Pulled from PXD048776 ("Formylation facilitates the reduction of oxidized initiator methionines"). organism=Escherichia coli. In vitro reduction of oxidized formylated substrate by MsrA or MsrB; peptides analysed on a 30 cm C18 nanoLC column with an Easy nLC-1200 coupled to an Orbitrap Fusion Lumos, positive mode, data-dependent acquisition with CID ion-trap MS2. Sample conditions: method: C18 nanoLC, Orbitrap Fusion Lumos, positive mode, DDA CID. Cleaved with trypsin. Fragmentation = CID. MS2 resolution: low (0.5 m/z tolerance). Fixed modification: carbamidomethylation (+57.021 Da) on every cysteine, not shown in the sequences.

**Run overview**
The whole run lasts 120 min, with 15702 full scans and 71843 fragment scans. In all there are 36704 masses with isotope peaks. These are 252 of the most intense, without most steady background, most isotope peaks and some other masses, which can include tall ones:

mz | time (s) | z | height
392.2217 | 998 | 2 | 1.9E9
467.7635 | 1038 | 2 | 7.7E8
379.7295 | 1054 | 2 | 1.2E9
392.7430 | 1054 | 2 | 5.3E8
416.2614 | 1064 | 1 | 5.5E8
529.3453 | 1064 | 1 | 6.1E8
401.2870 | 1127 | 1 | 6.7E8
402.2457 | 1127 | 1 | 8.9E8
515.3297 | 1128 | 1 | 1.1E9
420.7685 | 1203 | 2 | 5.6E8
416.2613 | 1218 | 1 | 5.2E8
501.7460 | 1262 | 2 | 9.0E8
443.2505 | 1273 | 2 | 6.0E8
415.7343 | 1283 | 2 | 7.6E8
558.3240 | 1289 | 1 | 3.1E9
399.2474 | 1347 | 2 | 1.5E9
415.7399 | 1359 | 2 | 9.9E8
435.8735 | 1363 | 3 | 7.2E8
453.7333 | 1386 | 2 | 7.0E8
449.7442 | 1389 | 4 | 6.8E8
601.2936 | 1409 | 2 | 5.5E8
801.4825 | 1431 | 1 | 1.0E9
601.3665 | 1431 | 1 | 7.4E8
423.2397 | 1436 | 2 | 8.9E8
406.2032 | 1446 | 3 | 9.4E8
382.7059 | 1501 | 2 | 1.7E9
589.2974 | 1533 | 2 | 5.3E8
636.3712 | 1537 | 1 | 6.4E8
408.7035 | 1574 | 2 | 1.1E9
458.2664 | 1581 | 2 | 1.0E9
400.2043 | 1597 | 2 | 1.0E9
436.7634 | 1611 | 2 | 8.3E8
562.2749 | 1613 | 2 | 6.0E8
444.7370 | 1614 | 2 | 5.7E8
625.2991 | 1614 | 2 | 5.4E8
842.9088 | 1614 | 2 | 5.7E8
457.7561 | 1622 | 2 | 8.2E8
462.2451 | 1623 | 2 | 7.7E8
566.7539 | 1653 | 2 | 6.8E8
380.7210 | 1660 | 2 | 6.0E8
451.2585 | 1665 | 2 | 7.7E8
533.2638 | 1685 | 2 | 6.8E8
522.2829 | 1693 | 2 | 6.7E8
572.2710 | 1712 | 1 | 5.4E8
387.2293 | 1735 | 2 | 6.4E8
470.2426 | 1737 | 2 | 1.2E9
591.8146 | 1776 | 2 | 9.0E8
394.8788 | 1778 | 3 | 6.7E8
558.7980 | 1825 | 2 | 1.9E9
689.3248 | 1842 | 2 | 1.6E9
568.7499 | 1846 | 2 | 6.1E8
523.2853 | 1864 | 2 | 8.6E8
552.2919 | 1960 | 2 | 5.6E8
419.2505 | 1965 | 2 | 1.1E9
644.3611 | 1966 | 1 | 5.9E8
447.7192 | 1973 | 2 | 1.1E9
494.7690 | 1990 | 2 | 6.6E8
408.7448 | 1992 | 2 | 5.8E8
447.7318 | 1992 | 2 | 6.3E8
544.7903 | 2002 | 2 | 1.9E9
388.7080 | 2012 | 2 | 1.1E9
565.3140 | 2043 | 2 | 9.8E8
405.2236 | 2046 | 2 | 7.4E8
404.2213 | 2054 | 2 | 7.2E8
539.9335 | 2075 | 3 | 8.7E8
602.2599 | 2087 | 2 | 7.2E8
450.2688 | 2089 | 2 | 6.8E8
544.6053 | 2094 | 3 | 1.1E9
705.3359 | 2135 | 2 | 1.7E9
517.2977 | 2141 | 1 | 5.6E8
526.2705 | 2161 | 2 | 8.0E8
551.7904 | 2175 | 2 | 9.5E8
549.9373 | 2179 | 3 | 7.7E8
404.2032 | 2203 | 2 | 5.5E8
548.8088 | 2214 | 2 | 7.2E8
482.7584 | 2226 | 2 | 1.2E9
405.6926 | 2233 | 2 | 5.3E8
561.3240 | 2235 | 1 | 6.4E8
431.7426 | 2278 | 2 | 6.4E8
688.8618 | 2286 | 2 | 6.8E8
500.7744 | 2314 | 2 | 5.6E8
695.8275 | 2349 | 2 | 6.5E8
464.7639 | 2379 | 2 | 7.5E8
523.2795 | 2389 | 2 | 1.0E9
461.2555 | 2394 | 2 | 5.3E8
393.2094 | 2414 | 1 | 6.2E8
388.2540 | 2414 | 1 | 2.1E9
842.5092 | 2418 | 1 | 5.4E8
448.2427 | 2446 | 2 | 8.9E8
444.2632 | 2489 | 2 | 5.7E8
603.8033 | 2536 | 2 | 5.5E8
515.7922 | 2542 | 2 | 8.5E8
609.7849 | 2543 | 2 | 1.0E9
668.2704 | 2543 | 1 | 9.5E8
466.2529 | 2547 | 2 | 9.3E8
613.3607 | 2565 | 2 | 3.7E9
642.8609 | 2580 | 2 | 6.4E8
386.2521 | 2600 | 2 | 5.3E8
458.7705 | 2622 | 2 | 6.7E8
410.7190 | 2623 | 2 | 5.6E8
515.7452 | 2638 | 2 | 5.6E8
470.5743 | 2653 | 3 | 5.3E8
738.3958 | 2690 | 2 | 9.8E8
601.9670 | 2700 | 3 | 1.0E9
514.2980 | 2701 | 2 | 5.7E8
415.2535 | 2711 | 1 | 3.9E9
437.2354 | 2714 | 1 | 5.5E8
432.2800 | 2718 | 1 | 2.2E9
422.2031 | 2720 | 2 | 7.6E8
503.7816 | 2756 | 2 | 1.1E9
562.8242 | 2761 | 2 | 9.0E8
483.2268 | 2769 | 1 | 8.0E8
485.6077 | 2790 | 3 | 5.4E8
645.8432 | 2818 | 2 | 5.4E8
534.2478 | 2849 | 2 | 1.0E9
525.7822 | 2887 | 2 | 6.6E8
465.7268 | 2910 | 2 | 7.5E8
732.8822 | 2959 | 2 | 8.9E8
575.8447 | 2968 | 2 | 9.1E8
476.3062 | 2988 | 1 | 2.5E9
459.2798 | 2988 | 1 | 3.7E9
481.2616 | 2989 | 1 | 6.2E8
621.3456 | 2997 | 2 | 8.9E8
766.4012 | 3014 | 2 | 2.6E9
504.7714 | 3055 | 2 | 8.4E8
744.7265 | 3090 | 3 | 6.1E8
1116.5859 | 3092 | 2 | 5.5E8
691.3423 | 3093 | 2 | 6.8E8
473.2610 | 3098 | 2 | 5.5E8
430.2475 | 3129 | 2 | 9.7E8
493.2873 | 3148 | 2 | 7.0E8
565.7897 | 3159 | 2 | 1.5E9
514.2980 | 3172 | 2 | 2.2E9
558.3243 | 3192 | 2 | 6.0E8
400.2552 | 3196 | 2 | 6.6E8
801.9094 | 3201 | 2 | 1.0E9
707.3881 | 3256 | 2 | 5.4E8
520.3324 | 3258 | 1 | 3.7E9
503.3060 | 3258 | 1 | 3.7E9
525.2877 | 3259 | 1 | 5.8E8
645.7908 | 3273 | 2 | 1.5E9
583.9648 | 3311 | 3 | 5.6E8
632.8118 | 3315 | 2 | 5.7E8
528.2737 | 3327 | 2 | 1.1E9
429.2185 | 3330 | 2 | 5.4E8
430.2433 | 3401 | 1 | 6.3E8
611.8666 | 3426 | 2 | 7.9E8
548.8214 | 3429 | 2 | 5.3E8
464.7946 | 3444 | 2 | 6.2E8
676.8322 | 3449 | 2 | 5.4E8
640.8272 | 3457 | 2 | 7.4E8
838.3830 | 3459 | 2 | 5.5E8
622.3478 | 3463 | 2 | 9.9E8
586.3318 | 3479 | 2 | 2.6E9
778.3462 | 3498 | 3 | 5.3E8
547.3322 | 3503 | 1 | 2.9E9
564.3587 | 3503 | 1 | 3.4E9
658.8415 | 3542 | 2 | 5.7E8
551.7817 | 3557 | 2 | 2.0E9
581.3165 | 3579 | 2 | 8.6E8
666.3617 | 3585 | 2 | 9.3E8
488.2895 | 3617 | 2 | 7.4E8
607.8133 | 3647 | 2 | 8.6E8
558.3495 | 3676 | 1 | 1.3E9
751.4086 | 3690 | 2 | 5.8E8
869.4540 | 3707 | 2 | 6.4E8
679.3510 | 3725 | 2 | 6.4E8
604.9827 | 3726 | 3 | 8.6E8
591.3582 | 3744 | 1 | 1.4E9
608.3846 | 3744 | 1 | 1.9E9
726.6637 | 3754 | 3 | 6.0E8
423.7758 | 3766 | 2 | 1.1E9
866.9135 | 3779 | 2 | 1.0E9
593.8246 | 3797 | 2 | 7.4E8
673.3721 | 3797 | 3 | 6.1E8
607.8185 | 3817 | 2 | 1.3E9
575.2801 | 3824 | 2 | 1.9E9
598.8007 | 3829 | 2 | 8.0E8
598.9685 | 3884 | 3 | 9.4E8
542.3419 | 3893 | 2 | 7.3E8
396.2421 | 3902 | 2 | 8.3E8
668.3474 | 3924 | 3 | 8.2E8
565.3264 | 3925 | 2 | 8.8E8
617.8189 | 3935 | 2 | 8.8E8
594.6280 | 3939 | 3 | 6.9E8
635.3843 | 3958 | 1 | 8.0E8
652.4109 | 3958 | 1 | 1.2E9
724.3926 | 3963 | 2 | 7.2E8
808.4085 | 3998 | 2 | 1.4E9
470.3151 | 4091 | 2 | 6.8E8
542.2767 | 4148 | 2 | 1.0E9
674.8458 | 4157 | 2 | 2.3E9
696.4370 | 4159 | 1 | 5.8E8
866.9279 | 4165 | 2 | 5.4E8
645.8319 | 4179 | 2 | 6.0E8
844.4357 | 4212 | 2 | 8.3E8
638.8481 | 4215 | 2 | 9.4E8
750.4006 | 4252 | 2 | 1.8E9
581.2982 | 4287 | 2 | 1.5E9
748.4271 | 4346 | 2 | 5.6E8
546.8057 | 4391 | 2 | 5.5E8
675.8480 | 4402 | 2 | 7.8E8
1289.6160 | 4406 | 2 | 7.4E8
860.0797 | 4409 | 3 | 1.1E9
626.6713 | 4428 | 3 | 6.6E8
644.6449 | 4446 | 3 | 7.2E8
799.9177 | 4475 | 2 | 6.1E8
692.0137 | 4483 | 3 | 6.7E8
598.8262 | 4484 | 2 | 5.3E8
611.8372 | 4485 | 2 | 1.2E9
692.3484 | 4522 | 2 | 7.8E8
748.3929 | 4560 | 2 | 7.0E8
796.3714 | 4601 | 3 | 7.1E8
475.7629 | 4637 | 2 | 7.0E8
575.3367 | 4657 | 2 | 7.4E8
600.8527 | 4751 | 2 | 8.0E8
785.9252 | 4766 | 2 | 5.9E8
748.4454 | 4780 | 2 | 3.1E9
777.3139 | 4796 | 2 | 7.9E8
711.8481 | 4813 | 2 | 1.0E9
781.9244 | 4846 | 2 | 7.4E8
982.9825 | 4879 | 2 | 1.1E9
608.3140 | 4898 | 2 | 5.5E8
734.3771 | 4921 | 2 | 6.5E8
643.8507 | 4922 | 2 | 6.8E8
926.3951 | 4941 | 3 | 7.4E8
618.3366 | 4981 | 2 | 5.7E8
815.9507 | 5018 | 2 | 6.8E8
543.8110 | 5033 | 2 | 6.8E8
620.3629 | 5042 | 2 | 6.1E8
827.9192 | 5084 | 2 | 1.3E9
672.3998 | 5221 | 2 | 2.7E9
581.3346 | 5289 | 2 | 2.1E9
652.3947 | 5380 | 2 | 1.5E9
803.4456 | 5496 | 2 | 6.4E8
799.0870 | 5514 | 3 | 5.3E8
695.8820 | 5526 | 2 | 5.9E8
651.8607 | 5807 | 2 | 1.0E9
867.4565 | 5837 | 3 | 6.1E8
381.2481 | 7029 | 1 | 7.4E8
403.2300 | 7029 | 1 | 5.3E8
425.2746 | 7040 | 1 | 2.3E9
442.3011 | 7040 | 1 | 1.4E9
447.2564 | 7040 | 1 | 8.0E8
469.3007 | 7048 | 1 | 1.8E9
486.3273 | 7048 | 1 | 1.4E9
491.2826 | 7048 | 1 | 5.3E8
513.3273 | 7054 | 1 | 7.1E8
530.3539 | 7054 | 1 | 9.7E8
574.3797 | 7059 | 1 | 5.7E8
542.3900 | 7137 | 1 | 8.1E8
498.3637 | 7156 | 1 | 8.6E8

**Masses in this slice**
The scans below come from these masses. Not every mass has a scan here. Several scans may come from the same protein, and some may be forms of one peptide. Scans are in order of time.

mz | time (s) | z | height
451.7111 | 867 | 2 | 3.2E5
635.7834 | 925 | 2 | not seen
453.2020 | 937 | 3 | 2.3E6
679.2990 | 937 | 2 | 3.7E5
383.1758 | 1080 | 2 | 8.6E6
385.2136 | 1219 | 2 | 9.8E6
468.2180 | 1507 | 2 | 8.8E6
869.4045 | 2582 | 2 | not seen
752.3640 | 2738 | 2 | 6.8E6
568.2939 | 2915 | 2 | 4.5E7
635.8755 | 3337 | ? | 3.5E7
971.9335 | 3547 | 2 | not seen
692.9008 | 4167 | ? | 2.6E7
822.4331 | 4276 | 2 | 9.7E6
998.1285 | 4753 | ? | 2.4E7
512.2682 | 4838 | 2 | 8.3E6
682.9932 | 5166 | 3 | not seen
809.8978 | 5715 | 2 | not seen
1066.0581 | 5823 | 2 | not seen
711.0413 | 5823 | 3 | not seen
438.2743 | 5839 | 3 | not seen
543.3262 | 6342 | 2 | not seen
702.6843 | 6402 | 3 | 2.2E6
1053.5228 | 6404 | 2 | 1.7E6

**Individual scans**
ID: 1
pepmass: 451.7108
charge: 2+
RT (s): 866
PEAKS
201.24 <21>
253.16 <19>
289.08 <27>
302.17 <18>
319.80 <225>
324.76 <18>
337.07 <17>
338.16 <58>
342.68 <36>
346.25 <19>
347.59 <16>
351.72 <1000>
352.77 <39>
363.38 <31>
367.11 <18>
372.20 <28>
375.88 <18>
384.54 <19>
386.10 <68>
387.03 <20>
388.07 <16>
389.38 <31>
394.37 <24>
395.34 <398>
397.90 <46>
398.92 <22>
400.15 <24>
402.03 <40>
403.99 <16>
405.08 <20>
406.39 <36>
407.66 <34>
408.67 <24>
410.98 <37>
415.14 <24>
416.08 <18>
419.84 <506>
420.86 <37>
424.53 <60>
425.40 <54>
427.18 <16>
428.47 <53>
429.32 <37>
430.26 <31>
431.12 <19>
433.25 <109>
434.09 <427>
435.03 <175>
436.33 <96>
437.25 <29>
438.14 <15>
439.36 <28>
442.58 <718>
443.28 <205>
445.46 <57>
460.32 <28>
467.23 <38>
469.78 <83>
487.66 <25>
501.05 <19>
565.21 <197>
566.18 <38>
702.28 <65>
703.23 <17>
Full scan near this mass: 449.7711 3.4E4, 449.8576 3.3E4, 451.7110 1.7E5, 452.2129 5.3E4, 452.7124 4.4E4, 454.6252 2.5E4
Shortlist:
  ISHEM(ox)NR - 98%
Annotated peaks:
- y5^2, 351.72
- precursor-H2O^2, 442.58
- y6^2, 395.34
- y4, 565.21
- y3, 436.33
- y5, 702.28
- b3, 338.16
- b4, 467.23
- y4 13C, 566.18
- y3 13C, 437.25
- y2, 289.08
- b2, 201.24
- y5 13C, 703.23

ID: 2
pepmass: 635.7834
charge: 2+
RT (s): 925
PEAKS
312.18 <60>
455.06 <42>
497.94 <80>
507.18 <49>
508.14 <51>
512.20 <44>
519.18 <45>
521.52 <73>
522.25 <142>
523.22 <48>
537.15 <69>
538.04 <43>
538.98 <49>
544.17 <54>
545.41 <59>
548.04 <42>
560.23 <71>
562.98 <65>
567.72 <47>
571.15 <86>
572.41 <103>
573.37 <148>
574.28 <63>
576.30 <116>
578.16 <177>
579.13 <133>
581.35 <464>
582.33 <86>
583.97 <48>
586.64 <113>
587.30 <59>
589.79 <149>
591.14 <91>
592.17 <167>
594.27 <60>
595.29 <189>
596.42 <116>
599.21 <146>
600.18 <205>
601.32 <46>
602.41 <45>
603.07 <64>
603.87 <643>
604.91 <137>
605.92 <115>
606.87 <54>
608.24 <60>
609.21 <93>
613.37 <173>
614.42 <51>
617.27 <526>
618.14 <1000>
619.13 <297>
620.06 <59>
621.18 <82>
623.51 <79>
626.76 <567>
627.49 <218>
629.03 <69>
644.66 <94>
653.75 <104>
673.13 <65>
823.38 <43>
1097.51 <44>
Shortlist:
  M(ox)EGNNQPTAHR - 45%
Annotated peaks:
- precursor-H2O^2, 626.76
- y5, 581.35
- y5 13C, 582.33
- y9^2, 497.94
- b6-NH3, 673.13
- y2, 312.18
- b5-H2O, 544.17
- y7, 823.38

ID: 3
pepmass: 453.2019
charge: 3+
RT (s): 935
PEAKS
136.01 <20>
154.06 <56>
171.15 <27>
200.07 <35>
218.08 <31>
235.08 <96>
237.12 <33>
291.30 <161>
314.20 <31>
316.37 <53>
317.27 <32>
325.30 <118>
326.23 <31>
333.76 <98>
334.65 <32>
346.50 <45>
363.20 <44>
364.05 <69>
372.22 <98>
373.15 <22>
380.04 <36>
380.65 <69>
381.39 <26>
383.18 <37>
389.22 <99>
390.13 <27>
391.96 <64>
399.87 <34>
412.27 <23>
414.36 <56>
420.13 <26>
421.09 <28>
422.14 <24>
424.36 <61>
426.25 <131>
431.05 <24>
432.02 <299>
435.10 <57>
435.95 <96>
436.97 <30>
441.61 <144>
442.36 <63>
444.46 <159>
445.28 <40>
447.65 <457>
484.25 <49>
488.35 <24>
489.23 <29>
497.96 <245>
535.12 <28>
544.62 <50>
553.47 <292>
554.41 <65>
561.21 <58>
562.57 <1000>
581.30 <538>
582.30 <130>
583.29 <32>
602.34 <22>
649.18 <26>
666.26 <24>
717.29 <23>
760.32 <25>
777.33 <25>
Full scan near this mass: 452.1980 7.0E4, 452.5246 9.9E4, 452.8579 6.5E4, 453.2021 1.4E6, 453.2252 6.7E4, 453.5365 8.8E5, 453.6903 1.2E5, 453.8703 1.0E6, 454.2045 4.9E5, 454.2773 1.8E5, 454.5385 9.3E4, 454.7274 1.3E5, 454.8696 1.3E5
Shortlist:
  SM(ox)EGNNQPTAHR - 99%
Annotated peaks:
- y10^2, 562.57
- y5, 581.30
- y10-H2O^2, 553.47
- y9^2, 497.96
- y5^2, 291.30
- y5 13C, 582.30
- b6^2, 325.30
- b7^2, 389.22
- b2, 235.08
- b3, 364.05
- y4, 484.25
- y3, 383.18
- b4, 421.09
- b5, 535.12
- b6, 649.18
- b7, 777.33

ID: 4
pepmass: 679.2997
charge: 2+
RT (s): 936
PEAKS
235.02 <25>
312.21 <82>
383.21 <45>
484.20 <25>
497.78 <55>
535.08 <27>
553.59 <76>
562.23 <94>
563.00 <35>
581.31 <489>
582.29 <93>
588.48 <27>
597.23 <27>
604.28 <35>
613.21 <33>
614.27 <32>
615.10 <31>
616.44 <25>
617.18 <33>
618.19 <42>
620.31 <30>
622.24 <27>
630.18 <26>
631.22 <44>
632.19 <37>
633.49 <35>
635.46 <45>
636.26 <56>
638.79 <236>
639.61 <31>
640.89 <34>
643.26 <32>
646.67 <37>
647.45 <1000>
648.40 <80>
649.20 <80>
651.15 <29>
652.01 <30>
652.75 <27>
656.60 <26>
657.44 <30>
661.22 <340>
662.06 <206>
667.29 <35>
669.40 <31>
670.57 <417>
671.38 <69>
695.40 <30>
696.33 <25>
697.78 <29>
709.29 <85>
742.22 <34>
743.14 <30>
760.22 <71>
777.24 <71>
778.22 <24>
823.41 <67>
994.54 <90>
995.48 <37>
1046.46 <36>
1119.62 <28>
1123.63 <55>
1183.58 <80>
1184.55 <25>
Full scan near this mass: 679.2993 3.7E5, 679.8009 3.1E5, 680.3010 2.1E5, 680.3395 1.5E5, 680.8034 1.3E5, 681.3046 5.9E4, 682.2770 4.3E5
The same neutral mass as scan 3, at another charge and at about the same time. Recurring here: scan 3's b2, b7, y3, y4, y5, y9^2 and y10^2.
Shortlist:
  SM(ox)EGNNQPTAHR - 99%
Annotated peaks:
- y5, 581.31
- precursor-H2O^2, 670.57
- y10^2, 562.23
- y5 13C, 582.29
- y9, 994.54
- y6, 709.29
- y2, 312.21
- b11, 1183.58
- b7, 777.24
- b7-NH3, 760.22
- y7, 823.41
- y9^2, 497.78
- y10, 1123.63
- y3, 383.21
- b6-H2O, 631.22
- y9 13C, 995.48
- b10, 1046.46
- b11 13C, 1184.55
- b2, 235.02
- y4, 484.20
- b7 13C, 778.22

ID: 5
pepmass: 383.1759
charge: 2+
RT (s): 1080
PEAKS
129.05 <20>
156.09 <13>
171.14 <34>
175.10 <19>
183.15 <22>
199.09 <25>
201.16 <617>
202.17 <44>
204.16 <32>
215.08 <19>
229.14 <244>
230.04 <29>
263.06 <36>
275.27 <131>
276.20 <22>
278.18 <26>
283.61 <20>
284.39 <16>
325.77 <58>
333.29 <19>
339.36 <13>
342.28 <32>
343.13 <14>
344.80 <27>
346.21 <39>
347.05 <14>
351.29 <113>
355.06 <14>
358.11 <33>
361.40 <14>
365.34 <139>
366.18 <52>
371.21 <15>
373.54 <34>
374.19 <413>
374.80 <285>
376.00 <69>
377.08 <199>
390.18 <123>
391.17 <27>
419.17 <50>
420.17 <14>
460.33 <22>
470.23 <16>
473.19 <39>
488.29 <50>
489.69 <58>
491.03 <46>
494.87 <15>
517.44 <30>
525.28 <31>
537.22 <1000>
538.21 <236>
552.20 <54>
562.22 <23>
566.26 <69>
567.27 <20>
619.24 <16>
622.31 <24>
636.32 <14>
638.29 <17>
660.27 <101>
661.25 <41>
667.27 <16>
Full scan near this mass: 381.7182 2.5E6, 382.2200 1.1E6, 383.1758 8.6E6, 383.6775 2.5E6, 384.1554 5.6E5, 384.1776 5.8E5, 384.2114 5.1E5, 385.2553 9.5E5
Shortlist:
  DIM(ox)DAGK - 99%
Annotated peaks:
- y5, 537.22
- a2, 201.16
- precursor-H2O^2, 374.19
- b2, 229.14
- y5 13C, 538.21
- y3, 275.27
- y4, 390.18
- b4, 491.03
- b4-H2O, 473.19
- b3-H2O, 358.11
- y2, 204.16
- y4 13C, 391.17
- b5, 562.22
- y1-H2O, 129.05

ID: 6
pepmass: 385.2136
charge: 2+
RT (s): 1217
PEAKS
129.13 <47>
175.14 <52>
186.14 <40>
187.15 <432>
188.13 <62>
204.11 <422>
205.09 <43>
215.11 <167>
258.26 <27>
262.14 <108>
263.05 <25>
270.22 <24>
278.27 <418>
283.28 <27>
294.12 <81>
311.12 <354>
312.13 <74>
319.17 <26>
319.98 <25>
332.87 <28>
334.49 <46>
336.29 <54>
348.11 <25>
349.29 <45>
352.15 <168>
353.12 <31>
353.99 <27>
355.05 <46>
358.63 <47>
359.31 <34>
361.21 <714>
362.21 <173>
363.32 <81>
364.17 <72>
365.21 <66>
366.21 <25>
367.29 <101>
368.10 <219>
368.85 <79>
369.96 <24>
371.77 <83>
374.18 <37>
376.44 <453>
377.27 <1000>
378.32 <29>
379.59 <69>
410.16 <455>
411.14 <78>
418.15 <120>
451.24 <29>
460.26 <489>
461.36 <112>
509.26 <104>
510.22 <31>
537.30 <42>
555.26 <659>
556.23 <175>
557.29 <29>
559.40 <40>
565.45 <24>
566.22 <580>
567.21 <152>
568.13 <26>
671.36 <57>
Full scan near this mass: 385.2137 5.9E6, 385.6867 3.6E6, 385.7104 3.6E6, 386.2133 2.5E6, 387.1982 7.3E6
Shortlist:
  TIHVDGK - 99%
Annotated peaks:
- y5, 555.26
- b5, 566.22
- precursor-H2O^2, 376.44
- a2, 187.15
- y2, 204.11
- y5^2, 278.27
- y5 13C, 556.23
- b3, 352.15
- b2, 215.11
- b5 13C, 567.21
- y4, 418.15
- y5-H2O, 537.30
- y2-H2O, 186.14
- b3 13C, 353.12
- b4, 451.24
- y3, 319.17

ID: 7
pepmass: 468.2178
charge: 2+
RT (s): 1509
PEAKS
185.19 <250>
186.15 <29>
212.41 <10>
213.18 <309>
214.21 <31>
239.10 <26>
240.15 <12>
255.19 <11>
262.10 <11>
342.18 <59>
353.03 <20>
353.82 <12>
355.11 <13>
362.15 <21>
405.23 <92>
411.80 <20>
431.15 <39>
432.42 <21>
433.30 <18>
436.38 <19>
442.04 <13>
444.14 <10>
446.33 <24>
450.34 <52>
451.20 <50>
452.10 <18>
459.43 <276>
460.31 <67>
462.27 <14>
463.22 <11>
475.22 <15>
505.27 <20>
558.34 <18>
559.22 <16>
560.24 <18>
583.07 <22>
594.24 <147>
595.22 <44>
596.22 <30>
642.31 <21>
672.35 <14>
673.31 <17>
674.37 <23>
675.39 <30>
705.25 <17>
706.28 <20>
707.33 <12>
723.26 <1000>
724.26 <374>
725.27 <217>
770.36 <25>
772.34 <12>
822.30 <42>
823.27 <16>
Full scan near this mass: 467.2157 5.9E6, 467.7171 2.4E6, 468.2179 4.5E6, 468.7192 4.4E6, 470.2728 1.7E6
Shortlist:
  LVEYHQM(ox) - 99%
Annotated peaks:
- y5, 723.26
- y5 13C, 724.26
- b2, 213.18
- precursor-H2O^2, 459.43
- a2, 185.19
- y4, 594.24
- b3, 342.18
- y4 13C, 595.22
- y6, 822.30
- y3, 431.15
- b6, 770.36
- y5^2, 362.15
- b5, 642.31
- y6 13C, 823.27

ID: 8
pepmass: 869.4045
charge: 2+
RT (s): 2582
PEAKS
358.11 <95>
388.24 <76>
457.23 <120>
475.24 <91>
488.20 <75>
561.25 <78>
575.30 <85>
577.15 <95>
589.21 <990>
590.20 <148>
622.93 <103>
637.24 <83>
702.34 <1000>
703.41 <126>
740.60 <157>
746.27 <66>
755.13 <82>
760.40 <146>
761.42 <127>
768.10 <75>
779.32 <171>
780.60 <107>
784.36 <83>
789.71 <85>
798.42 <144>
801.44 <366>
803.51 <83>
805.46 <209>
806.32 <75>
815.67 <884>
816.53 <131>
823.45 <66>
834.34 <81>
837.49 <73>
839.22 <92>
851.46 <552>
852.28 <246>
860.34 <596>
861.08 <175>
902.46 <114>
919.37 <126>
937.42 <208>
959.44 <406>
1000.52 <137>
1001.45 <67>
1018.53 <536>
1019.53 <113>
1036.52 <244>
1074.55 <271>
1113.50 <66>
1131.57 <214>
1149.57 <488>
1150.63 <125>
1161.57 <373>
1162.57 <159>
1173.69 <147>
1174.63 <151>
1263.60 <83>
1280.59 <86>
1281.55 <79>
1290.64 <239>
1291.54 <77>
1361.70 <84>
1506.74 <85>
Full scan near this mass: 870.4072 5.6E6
Shortlist:
  AASFAESDGTVINNEGR - 99%
Annotated peaks:
- y6, 702.34
- y5, 589.21
- precursor-H2O^2, 860.34
- b11-H2O, 1018.53
- b12, 1149.57
- y9, 959.44
- y11, 1161.57
- y7, 801.44
- y10, 1074.55
- b11, 1036.52
- y12, 1290.64
- b12-H2O, 1131.57
- b10, 937.42
- b8, 779.32
- y11 13C, 1162.57
- y5 13C, 590.20
- y15^2, 798.42
- b10-H2O, 919.37
- y6 13C, 703.41
- b12 13C, 1150.63
- y4-H2O, 457.23
- y8, 902.46
- b11-H2O 13C, 1019.53
- b6, 577.15
- y4, 475.24
- b15, 1506.74
- y13, 1361.70
- y7-NH3, 784.36
- b13, 1263.60
- y14^2, 755.13
- y12 13C, 1291.54

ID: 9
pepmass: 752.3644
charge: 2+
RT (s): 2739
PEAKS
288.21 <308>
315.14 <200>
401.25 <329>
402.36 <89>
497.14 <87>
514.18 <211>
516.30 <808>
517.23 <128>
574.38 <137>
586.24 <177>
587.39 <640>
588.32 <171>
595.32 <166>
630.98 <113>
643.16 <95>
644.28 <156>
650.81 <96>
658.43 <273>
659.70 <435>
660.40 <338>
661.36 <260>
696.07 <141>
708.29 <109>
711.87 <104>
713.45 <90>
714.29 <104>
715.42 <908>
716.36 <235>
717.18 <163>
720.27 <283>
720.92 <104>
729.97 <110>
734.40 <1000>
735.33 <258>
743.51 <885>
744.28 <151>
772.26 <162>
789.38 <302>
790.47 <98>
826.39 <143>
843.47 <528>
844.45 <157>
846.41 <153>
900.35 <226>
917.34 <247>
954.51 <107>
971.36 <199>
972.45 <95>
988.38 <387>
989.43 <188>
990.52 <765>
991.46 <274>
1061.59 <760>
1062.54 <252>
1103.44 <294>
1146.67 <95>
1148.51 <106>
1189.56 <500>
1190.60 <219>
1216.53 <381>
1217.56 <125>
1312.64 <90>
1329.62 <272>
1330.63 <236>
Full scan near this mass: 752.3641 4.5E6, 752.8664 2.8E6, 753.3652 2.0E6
Shortlist:
  NAEQAM(ox)QGAADILR - 99%
Annotated peaks:
- y7, 715.42
- precursor-H2O^2, 743.51
- y4, 516.30
- y9, 990.52
- y10, 1061.59
- y5, 587.39
- y8, 843.47
- y11, 1189.56
- y12^2, 659.70
- b10, 988.38
- b12, 1216.53
- y3, 401.25
- y2, 288.21
- b7, 789.38
- b11, 1103.44
- y9 13C, 991.46
- y6, 658.43
- b13, 1329.62
- y10 13C, 1062.54
- b9, 917.34
- b13 13C, 1330.63
- y7 13C, 716.36
- b9-NH3, 900.35
- y11 13C, 1190.60
- b5, 514.18
- b3, 315.14
- b10-NH3, 971.36
- b10 13C, 989.43
- y5 13C, 588.32
- y11^2, 595.32
- b7-NH3, 772.26
- y8 13C, 844.45
- b6-NH3, 644.28
- b8, 846.41
- y4 13C, 517.23
- b12 13C, 1217.56
- b7 13C, 790.47
- b10-NH3 13C, 972.45
- b13-NH3, 1312.64
- y3 13C, 402.36
- b5-NH3, 497.14

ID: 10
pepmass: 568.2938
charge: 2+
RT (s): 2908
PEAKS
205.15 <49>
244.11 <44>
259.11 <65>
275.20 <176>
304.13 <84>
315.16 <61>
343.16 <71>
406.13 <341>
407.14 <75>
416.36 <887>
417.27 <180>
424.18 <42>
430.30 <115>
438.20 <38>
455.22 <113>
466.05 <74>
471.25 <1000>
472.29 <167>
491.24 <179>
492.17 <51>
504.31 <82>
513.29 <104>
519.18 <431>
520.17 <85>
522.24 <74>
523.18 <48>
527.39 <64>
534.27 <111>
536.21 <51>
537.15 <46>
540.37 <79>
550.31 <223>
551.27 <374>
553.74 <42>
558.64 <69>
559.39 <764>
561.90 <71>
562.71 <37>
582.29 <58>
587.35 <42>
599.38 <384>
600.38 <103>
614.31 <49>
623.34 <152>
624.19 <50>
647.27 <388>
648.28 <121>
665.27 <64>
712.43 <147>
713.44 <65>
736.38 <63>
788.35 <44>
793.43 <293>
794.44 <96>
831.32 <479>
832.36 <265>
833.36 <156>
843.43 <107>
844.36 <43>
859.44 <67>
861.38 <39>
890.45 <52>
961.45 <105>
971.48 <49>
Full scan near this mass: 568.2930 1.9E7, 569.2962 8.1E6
Shortlist:
  GADVGITM(diox)IAR - 40%
Annotated peaks:
- precursor-H2O^2, 559.39
- y7, 793.43
- y5, 623.34
- b10, 961.45
- b6, 513.29
- y7 13C, 794.44
- y4-H2O or y9^2, 504.31
- y4, 522.24
- b4, 343.16
- y6, 736.38
- a4, 315.16
- b9, 890.45
- y5 13C, 624.19
- b7, 614.31
- b3, 244.11

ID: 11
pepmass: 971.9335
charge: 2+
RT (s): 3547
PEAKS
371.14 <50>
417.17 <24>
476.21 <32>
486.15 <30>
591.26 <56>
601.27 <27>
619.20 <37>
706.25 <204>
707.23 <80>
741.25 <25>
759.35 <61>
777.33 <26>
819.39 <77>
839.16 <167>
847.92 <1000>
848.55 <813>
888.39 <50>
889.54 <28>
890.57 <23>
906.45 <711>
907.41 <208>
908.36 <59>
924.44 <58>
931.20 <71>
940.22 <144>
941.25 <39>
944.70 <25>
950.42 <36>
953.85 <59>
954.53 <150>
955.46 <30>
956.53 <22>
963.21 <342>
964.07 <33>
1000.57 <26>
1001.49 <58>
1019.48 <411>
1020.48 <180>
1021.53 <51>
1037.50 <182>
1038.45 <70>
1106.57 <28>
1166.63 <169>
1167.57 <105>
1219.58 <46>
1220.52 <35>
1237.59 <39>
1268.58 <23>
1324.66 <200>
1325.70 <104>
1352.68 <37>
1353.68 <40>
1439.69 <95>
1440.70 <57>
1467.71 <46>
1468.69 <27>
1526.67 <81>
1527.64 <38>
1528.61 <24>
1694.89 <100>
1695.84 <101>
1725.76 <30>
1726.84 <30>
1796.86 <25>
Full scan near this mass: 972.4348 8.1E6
Shortlist:
  M(ox)TPASDGTFISIDDEEAK - 99%
Annotated peaks:
- y16^2, 847.92
- y8, 906.45
- y9, 1019.48
- precursor-H2O^2, 963.21
- y8 13C, 907.41
- y6, 706.25
- y12, 1324.66
- b10, 1037.50
- y9 13C, 1020.48
- y10, 1166.63
- y16-H2O^2, 839.16
- y10 13C, 1167.57
- y12 13C, 1325.70
- y16 13C, 1695.84
- y16, 1694.89
- y13, 1439.69
- y14, 1526.67
- y6 13C, 707.23
- y7, 819.39
- b10 13C, 1038.45
- b8-H2O, 759.35
- y9-H2O, 1001.49
- b9, 924.44
- y13 13C, 1440.70
- y8-H2O, 888.39
- b12-H2O, 1219.58
- b14, 1467.71
- b13 13C, 1353.68
- b12, 1237.59
- y14 13C, 1527.64
- b13, 1352.68
- b6, 619.20
- b12-H2O 13C, 1220.52
- b16 13C, 1726.84
- b16, 1725.76
- b5-H2O, 486.15
- b11-H2O, 1106.57
- y8-H2O 13C, 889.54
- b6-H2O, 601.27
- b14 13C, 1468.69
- b8, 777.33
- b17, 1796.86
- b4, 417.17

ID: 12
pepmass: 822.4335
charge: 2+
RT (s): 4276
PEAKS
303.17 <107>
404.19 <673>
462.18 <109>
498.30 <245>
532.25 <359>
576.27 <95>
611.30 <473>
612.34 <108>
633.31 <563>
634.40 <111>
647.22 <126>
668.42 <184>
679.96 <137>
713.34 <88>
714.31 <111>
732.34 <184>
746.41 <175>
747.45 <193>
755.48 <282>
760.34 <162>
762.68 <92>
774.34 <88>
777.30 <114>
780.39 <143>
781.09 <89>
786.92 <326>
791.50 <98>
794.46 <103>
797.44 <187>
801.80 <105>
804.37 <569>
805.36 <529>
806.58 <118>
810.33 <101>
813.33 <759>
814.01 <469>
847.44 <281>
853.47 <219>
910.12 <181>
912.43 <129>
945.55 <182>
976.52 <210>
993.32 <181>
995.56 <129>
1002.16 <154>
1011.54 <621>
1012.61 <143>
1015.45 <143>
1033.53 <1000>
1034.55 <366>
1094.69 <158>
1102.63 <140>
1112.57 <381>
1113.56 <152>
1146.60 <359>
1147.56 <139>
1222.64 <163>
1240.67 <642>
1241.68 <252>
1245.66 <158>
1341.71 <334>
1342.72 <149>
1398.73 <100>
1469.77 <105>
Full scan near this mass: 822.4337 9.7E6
Shortlist:
  DAVLVLGEDVTQTGAR - 99%
Annotated peaks:
- y10, 1033.53
- precursor-H2O^2, 813.33
- y4, 404.19
- b12, 1240.67
- b10, 1011.54
- y6, 633.31
- b6, 611.30
- b11, 1112.57
- y10 13C, 1034.55
- y5, 532.25
- y11, 1146.60
- b13, 1341.71
- y8, 847.44
- b12 13C, 1241.68
- b5, 498.30
- y9, 976.52
- b8, 797.44
- b7, 668.42
- y7, 732.34
- b12-H2O, 1222.64
- y12, 1245.66
- b11 13C, 1113.56
- b13 13C, 1342.72
- y10-H2O, 1015.45
- b10 13C, 1012.61
- y11 13C, 1147.56
- y13^2, 679.96
- b9, 912.43
- y6 13C, 634.40
- b6 13C, 612.34
- y3, 303.17
- b15, 1469.77
- b14, 1398.73

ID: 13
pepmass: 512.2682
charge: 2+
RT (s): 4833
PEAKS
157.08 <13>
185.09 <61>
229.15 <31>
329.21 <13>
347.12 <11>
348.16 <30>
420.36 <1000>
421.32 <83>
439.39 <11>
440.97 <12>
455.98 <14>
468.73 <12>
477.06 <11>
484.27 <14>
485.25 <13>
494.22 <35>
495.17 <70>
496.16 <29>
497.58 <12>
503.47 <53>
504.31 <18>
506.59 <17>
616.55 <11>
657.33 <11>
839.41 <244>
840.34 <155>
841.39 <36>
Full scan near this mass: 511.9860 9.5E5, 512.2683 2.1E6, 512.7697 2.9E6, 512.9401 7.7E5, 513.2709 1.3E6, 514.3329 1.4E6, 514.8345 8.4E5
Shortlist:
  IAPYYHLF - 45%
Annotated peaks:
- y6^2, 420.36
- y6, 839.41
- b2, 185.09
- precursor-H2O^2, 503.47

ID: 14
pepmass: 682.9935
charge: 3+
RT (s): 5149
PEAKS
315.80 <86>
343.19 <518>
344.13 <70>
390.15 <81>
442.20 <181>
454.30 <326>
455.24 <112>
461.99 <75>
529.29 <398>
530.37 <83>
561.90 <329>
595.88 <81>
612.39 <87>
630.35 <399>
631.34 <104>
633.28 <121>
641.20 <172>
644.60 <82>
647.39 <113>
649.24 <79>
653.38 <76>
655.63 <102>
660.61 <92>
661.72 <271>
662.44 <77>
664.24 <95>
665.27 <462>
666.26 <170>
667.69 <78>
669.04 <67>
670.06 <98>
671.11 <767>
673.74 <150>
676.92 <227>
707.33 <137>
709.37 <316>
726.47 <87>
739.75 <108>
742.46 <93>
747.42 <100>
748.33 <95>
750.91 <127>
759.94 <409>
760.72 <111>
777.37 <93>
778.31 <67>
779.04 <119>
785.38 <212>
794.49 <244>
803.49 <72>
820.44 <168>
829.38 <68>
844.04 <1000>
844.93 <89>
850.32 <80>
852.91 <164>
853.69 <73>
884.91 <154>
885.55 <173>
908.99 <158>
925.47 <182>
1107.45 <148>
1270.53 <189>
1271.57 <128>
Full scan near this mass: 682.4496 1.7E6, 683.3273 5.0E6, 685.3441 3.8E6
Shortlist:
  LFETSEN(deam)GLDYFTSVPAR - 90%
Annotated peaks:
- b15-H2O^2, 844.04
- y12^2, 671.11
- y3, 343.19
- b13^2, 759.94
- y6, 630.35
- y5, 529.29
- b12^2, 709.37
- b14-H2O^2, 794.49
- b11, 1270.53
- y4, 442.20
- b15^2, 852.91
- y16-H2O^2, 884.91
- b10, 1107.45
- b6, 707.33
- b11 13C, 1271.57
- b13-H2O^2, 750.91
- y14^2, 779.04
- y6 13C, 631.34
- y7, 777.37
- y13-H2O^2, 726.47
- y6^2, 315.80
- y5 13C, 530.37
- b3, 390.15
- b14^2, 803.49
- y15^2, 829.38

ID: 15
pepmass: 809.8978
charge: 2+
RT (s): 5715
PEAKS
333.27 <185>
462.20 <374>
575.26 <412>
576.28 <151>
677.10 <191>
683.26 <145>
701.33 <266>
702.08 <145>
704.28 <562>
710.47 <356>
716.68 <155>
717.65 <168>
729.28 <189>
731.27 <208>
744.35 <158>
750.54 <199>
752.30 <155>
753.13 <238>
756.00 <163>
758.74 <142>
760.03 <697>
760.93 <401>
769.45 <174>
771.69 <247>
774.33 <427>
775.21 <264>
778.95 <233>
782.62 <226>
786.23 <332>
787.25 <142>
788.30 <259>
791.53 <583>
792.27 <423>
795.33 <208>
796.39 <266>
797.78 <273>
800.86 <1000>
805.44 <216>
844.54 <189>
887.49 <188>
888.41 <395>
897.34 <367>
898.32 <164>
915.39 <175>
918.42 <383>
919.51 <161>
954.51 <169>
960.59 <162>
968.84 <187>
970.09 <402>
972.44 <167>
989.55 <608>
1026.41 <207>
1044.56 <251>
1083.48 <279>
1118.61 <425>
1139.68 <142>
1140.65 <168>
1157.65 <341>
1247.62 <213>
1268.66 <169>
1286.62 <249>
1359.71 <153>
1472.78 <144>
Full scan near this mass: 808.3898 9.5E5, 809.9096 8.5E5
Shortlist:
  GGGSLEEALTELETGR - 99%
Annotated peaks:
- precursor-H2O^2, 800.86
- y9, 989.55
- y6, 704.28
- y10, 1118.61
- y5, 575.26
- y8, 918.42
- y4, 462.20
- b12, 1157.65
- b9-H2O, 796.39
- b8, 701.33
- b11, 1044.56
- b13, 1286.62
- y14^2, 753.13
- y7, 805.44
- y11, 1247.62
- b11-H2O, 1026.41
- y3, 333.27
- b10, 915.39
- b13-H2O, 1268.66
- y9-NH3, 972.44
- y8 13C, 919.51
- y5 13C, 576.28
- b8-H2O, 683.26
- b12-H2O, 1139.68

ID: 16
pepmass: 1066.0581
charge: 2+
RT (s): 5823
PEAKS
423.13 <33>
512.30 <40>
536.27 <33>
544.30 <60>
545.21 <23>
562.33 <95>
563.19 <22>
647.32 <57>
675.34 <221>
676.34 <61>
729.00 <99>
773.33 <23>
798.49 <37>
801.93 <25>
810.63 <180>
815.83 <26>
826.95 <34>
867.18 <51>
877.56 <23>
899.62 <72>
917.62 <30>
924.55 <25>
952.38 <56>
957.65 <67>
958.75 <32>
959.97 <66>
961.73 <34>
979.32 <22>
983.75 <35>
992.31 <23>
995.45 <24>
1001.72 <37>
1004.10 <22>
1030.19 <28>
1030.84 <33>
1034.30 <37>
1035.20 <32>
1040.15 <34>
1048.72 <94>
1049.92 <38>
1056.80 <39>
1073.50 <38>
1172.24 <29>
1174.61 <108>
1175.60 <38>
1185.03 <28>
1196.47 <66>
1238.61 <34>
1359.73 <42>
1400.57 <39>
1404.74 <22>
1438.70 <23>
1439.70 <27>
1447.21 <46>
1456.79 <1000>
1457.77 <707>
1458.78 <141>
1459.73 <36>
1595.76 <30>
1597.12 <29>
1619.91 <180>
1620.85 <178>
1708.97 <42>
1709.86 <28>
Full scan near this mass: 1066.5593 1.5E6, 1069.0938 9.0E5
Shortlist:
  VIADIYPGQTQFYVIEFK - 99%
Annotated peaks:
- y12, 1456.79
- y12 13C, 1457.77
- b6, 675.34
- y13^2, 810.63
- y13, 1619.91
- y13 13C, 1620.85
- y9, 1174.61
- y12^2, 729.00
- b9, 957.65
- y16^2, 959.97
- b6 13C, 676.34
- a6, 647.32
- y14^2, 867.18
- y11, 1359.73
- b15, 1708.97
- b5, 512.30
- y9 13C, 1175.60
- y8, 1073.50
- y6, 798.49
- y3, 423.13
- y4, 536.27
- b9 13C, 958.75
- b14, 1595.76
- b15 13C, 1709.86
- y12-NH3, 1439.70
- y15^2, 924.55
- y12-H2O, 1438.70

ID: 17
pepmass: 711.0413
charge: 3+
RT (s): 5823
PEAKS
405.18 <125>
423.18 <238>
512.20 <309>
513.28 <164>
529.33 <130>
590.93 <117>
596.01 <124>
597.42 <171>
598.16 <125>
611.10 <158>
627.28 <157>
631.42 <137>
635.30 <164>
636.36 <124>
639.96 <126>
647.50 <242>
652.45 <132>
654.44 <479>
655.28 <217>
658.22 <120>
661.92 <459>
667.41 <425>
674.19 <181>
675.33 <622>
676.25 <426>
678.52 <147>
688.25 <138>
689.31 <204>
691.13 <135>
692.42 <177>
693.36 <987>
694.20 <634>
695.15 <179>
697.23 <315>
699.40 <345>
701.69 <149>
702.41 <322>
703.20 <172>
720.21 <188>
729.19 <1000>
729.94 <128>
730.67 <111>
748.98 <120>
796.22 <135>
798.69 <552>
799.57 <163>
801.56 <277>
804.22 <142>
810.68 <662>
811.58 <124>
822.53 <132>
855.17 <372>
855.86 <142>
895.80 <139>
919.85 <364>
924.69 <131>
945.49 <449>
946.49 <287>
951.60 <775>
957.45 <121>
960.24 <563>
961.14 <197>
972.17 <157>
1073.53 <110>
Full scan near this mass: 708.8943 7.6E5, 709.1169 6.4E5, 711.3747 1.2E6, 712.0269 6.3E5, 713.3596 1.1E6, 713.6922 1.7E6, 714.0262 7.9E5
The same neutral mass as scan 16, at another charge and at about the same time. The peaks in common include scan 16's b6, b9, y3, y8, y12^2, y13^2, y15^2 and y16^2.
Shortlist:
  VIADIYPGQTQFYVIEFK - 99%
Annotated peaks:
- y12^2, 729.19
- y13^2, 810.68
- b6, 675.33
- y16^2, 960.24
- b14^2, 798.69
- y7, 945.49
- b12^2, 667.41
- b15^2, 855.17
- b16^2, 919.85
- b5, 512.20
- y7 13C, 946.49
- y3, 423.18
- y5, 635.30
- y15^2, 924.69
- y3-H2O, 405.18
- b9, 957.45
- b13^2, 748.98
- y8, 1073.53

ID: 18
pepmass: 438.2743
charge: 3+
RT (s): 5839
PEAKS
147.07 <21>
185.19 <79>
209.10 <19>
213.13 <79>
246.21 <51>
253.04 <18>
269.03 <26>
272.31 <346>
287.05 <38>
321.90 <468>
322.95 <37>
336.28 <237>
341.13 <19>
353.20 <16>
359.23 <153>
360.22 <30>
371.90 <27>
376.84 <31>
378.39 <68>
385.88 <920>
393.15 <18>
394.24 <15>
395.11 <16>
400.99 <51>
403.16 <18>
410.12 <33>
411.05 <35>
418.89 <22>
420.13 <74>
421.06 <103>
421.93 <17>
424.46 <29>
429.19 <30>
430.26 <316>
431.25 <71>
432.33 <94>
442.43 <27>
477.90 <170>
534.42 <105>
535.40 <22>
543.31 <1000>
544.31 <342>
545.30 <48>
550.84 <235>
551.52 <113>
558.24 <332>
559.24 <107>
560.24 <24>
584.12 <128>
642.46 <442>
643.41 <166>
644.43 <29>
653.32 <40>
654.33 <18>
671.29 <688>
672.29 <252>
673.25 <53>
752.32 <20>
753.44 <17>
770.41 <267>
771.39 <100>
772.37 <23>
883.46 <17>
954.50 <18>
Shortlist:
  LVTDELVIALVK - 99%
Annotated peaks:
- y5, 543.31
- b7^2, 385.88
- b6, 671.29
- y6^2, 321.90
- y6, 642.46
- y5^2, 272.31
- y5 13C, 544.31
- b5, 558.24
- y4, 430.26
- b7, 770.41
- b6 13C, 672.29
- b6^2, 336.28
- y10^2, 550.84
- b9^2, 477.90
- y6 13C, 643.41
- y3, 359.23
- b11^2, 584.12
- b5 13C, 559.24
- b10^2, 534.42
- b7 13C, 771.39
- precursor-H2O^3, 432.33
- b2, 213.13
- a2, 185.19
- y4 13C, 431.25
- y7^2, 378.39
- y2, 246.21
- b6-H2O, 653.32
- b7-H2O^2, 376.84
- b4, 429.19
- y3 13C, 360.22
- b8^2, 442.43
- y1, 147.07
- b6-H2O 13C, 654.33
- b9, 954.50
- b8, 883.46

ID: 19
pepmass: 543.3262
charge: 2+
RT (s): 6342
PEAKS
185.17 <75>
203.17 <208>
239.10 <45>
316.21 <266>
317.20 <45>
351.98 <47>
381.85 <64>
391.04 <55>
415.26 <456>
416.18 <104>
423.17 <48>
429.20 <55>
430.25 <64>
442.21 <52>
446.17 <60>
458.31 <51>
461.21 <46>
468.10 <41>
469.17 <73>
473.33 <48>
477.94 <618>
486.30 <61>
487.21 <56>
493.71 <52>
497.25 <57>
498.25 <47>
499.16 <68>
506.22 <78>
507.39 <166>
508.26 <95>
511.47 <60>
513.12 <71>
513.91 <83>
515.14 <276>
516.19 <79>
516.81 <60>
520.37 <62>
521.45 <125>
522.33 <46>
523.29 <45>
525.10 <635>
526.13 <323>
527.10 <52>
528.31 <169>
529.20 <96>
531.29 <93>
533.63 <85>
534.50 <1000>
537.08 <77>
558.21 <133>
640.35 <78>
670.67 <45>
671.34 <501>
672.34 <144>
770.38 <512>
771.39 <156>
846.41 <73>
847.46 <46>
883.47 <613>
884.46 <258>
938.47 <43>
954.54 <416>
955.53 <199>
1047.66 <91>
Against scan 18, the neutral mass is about 227.16 Da lighter. The peaks in common include that scan's b4, b5, b6, b7, b8 and b9. Shifted by that mass: that scan's y4 to 203.17 (y2 here), y5 to 316.21 (y3 here), y6 to 415.26 (y4 here).
Shortlist:
  LVTDELVIAL - 99%
Annotated peaks:
- precursor-H2O^2, 534.50
- b8, 883.47
- b7, 770.38
- b6, 671.34
- y4, 415.26
- b9, 954.54
- y3, 316.21
- b8 13C, 884.46
- y2, 203.17
- b9 13C, 955.53
- y5, 528.31
- b7 13C, 771.39
- b6 13C, 672.34
- b5, 558.21
- y4 13C, 416.18
- b4, 429.20

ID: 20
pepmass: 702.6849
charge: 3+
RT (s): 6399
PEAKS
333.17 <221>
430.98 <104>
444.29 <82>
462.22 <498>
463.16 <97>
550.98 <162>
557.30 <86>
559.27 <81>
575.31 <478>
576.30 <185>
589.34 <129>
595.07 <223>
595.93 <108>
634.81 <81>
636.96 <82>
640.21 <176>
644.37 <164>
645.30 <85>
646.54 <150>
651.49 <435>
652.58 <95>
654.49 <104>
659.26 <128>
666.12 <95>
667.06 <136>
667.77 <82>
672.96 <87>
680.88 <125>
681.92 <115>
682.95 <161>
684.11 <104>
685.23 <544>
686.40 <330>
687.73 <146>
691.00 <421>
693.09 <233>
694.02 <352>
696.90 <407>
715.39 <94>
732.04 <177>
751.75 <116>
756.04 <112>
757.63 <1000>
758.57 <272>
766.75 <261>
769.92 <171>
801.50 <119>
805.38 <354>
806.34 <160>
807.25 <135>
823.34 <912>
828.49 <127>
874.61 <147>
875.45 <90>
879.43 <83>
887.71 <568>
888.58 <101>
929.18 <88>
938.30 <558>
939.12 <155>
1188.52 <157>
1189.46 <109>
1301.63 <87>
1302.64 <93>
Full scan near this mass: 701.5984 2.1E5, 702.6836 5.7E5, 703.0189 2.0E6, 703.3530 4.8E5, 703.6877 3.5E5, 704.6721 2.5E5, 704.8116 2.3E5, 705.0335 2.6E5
Against scan 15, this peptide measures about 487.25 Da heavier. The peaks in common include that scan's y3, y4, y5 and y7. Shifted by that mass: scan 15's b8 to 1188.52 (b13 here).
Shortlist:
  GLGIM(ox)GGGSLEEALTELETGR - 90%
Annotated peaks:
- b16-H2O^2, 757.63
- b17^2, 823.34
- b18^2, 887.71
- b19^2, 938.30
- y4, 462.22
- y5, 575.31
- b14^2, 651.49
- precursor-H2O^3, 696.90
- y7, 805.38
- b16^2, 766.75
- b13^2, 595.07
- y3, 333.17
- y5 13C, 576.30
- y7 13C, 806.34
- b13, 1188.52
- b8, 659.26
- y12^2, 680.88
- b13 13C, 1189.46
- y4 13C, 463.16
- b19-H2O^2, 929.18
- b14, 1301.63
- y5-H2O, 557.30
- y4-H2O, 444.29
- b12^2, 559.27

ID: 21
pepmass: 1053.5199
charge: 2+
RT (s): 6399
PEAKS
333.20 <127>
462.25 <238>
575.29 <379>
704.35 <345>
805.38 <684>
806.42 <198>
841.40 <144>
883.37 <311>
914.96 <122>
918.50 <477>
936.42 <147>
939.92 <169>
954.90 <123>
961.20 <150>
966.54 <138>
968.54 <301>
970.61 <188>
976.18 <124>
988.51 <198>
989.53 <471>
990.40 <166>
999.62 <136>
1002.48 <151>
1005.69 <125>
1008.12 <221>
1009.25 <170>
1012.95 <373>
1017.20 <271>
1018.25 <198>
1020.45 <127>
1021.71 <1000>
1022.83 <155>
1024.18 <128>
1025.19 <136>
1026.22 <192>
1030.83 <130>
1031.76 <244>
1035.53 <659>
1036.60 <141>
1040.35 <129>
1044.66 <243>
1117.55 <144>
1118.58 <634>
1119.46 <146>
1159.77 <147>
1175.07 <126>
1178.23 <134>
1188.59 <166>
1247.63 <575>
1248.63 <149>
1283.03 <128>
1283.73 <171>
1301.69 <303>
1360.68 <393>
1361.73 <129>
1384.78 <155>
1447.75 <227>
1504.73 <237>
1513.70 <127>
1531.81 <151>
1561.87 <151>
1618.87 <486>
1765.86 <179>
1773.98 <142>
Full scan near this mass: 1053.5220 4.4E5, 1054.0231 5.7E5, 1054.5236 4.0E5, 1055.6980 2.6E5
Same neutral mass as scan 20, in a different charge state and at about the same time. The peaks in common include that scan's b13, b14, y3, y4, y5 and y7.
Shortlist:
  GLGIM(ox)GGGSLEEALTELETGR - 99%
Annotated peaks:
- y7, 805.38
- y10, 1118.58
- y11, 1247.63
- y16, 1618.87
- y8, 918.50
- y9, 989.53
- y12, 1360.68
- y5, 575.29
- y6, 704.35
- y17^2, 883.37
- b14, 1301.69
- y19^2, 968.54
- precursor-H2O^2, 1044.66
- y4, 462.25
- y14, 1504.73
- y13, 1447.75
- b11, 988.51
- y7 13C, 806.42
- y17, 1765.86
- b14-H2O, 1283.73
- y18^2, 939.92
- b13, 1188.59
- y9 13C, 990.40
- b15-H2O, 1384.78
- b16, 1531.81
- y15, 1561.87
- y11 13C, 1248.63
- y10 13C, 1119.46
- b12, 1117.55
- b10-H2O, 841.40
- b18, 1773.98
- y20^2, 1025.19
- y12 13C, 1361.73
- y3, 333.20
- b16-H2O, 1513.70

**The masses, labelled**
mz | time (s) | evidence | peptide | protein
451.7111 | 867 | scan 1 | ISHEM(ox)NR | nuoG
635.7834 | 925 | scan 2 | M(ox)EGNNQPTAHR (only a guess) | nuoG, if the peptide is right
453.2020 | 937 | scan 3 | SM(ox)EGNNQPTAHR | nuoG
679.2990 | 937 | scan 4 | SM(ox)EGNNQPTAHR | nuoG
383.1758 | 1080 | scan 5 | DIM(ox)DAGK | adk
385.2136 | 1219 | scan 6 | TIHVDGK | nuoG
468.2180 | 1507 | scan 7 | LVEYHQM(ox) | adk
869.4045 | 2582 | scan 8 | AASFAESDGTVINNEGR | nuoG
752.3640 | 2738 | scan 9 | NAEQAM(ox)QGAADILR | nuoG
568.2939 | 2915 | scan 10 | GADVGITM(diox)IAR (only a guess) | nuoG, if the peptide is right
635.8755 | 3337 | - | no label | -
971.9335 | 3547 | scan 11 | M(ox)TPASDGTFISIDDEEAK | nuoG
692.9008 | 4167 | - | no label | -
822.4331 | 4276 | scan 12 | DAVLVLGEDVTQTGAR | nuoG
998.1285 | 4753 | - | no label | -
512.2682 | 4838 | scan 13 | IAPYYHLF (only a guess) | nuoG, if the peptide is right
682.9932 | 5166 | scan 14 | LFETSEN(deam)GLDYFTSVPAR | nuoG
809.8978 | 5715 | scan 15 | GGGSLEEALTELETGR | nuoG
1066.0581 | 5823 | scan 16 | VIADIYPGQTQFYVIEFK | yqfB
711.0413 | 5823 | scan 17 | VIADIYPGQTQFYVIEFK | yqfB
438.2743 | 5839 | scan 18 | LVTDELVIALVK | adk
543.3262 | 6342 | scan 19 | LVTDELVIAL | adk
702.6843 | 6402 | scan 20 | GLGIM(ox)GGGSLEEALTELETGR | nuoG
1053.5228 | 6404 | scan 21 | GLGIM(ox)GGGSLEEALTELETGR | nuoG

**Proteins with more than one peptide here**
- Scans 1, 3, 4, 6, 8, 9, 11, 12, 14, 15, 20 and 21: 10 peptides of NADH-quinone oxidoreductase subunit G (nuoG, P33602). These scans cover residues 3-9, 68-85, 144-150, 294-307, 373-388, 540-560, 610-626, 737-748 and 785-802 of its 908 residues. Scans 2, 10 and 13 may belong here too.
- Scans 5, 7, 18 and 19: 4 peptides of Adenylate kinase (adk, P69442). These scans cover residues 51-69 and 168-174 of its 214 residues.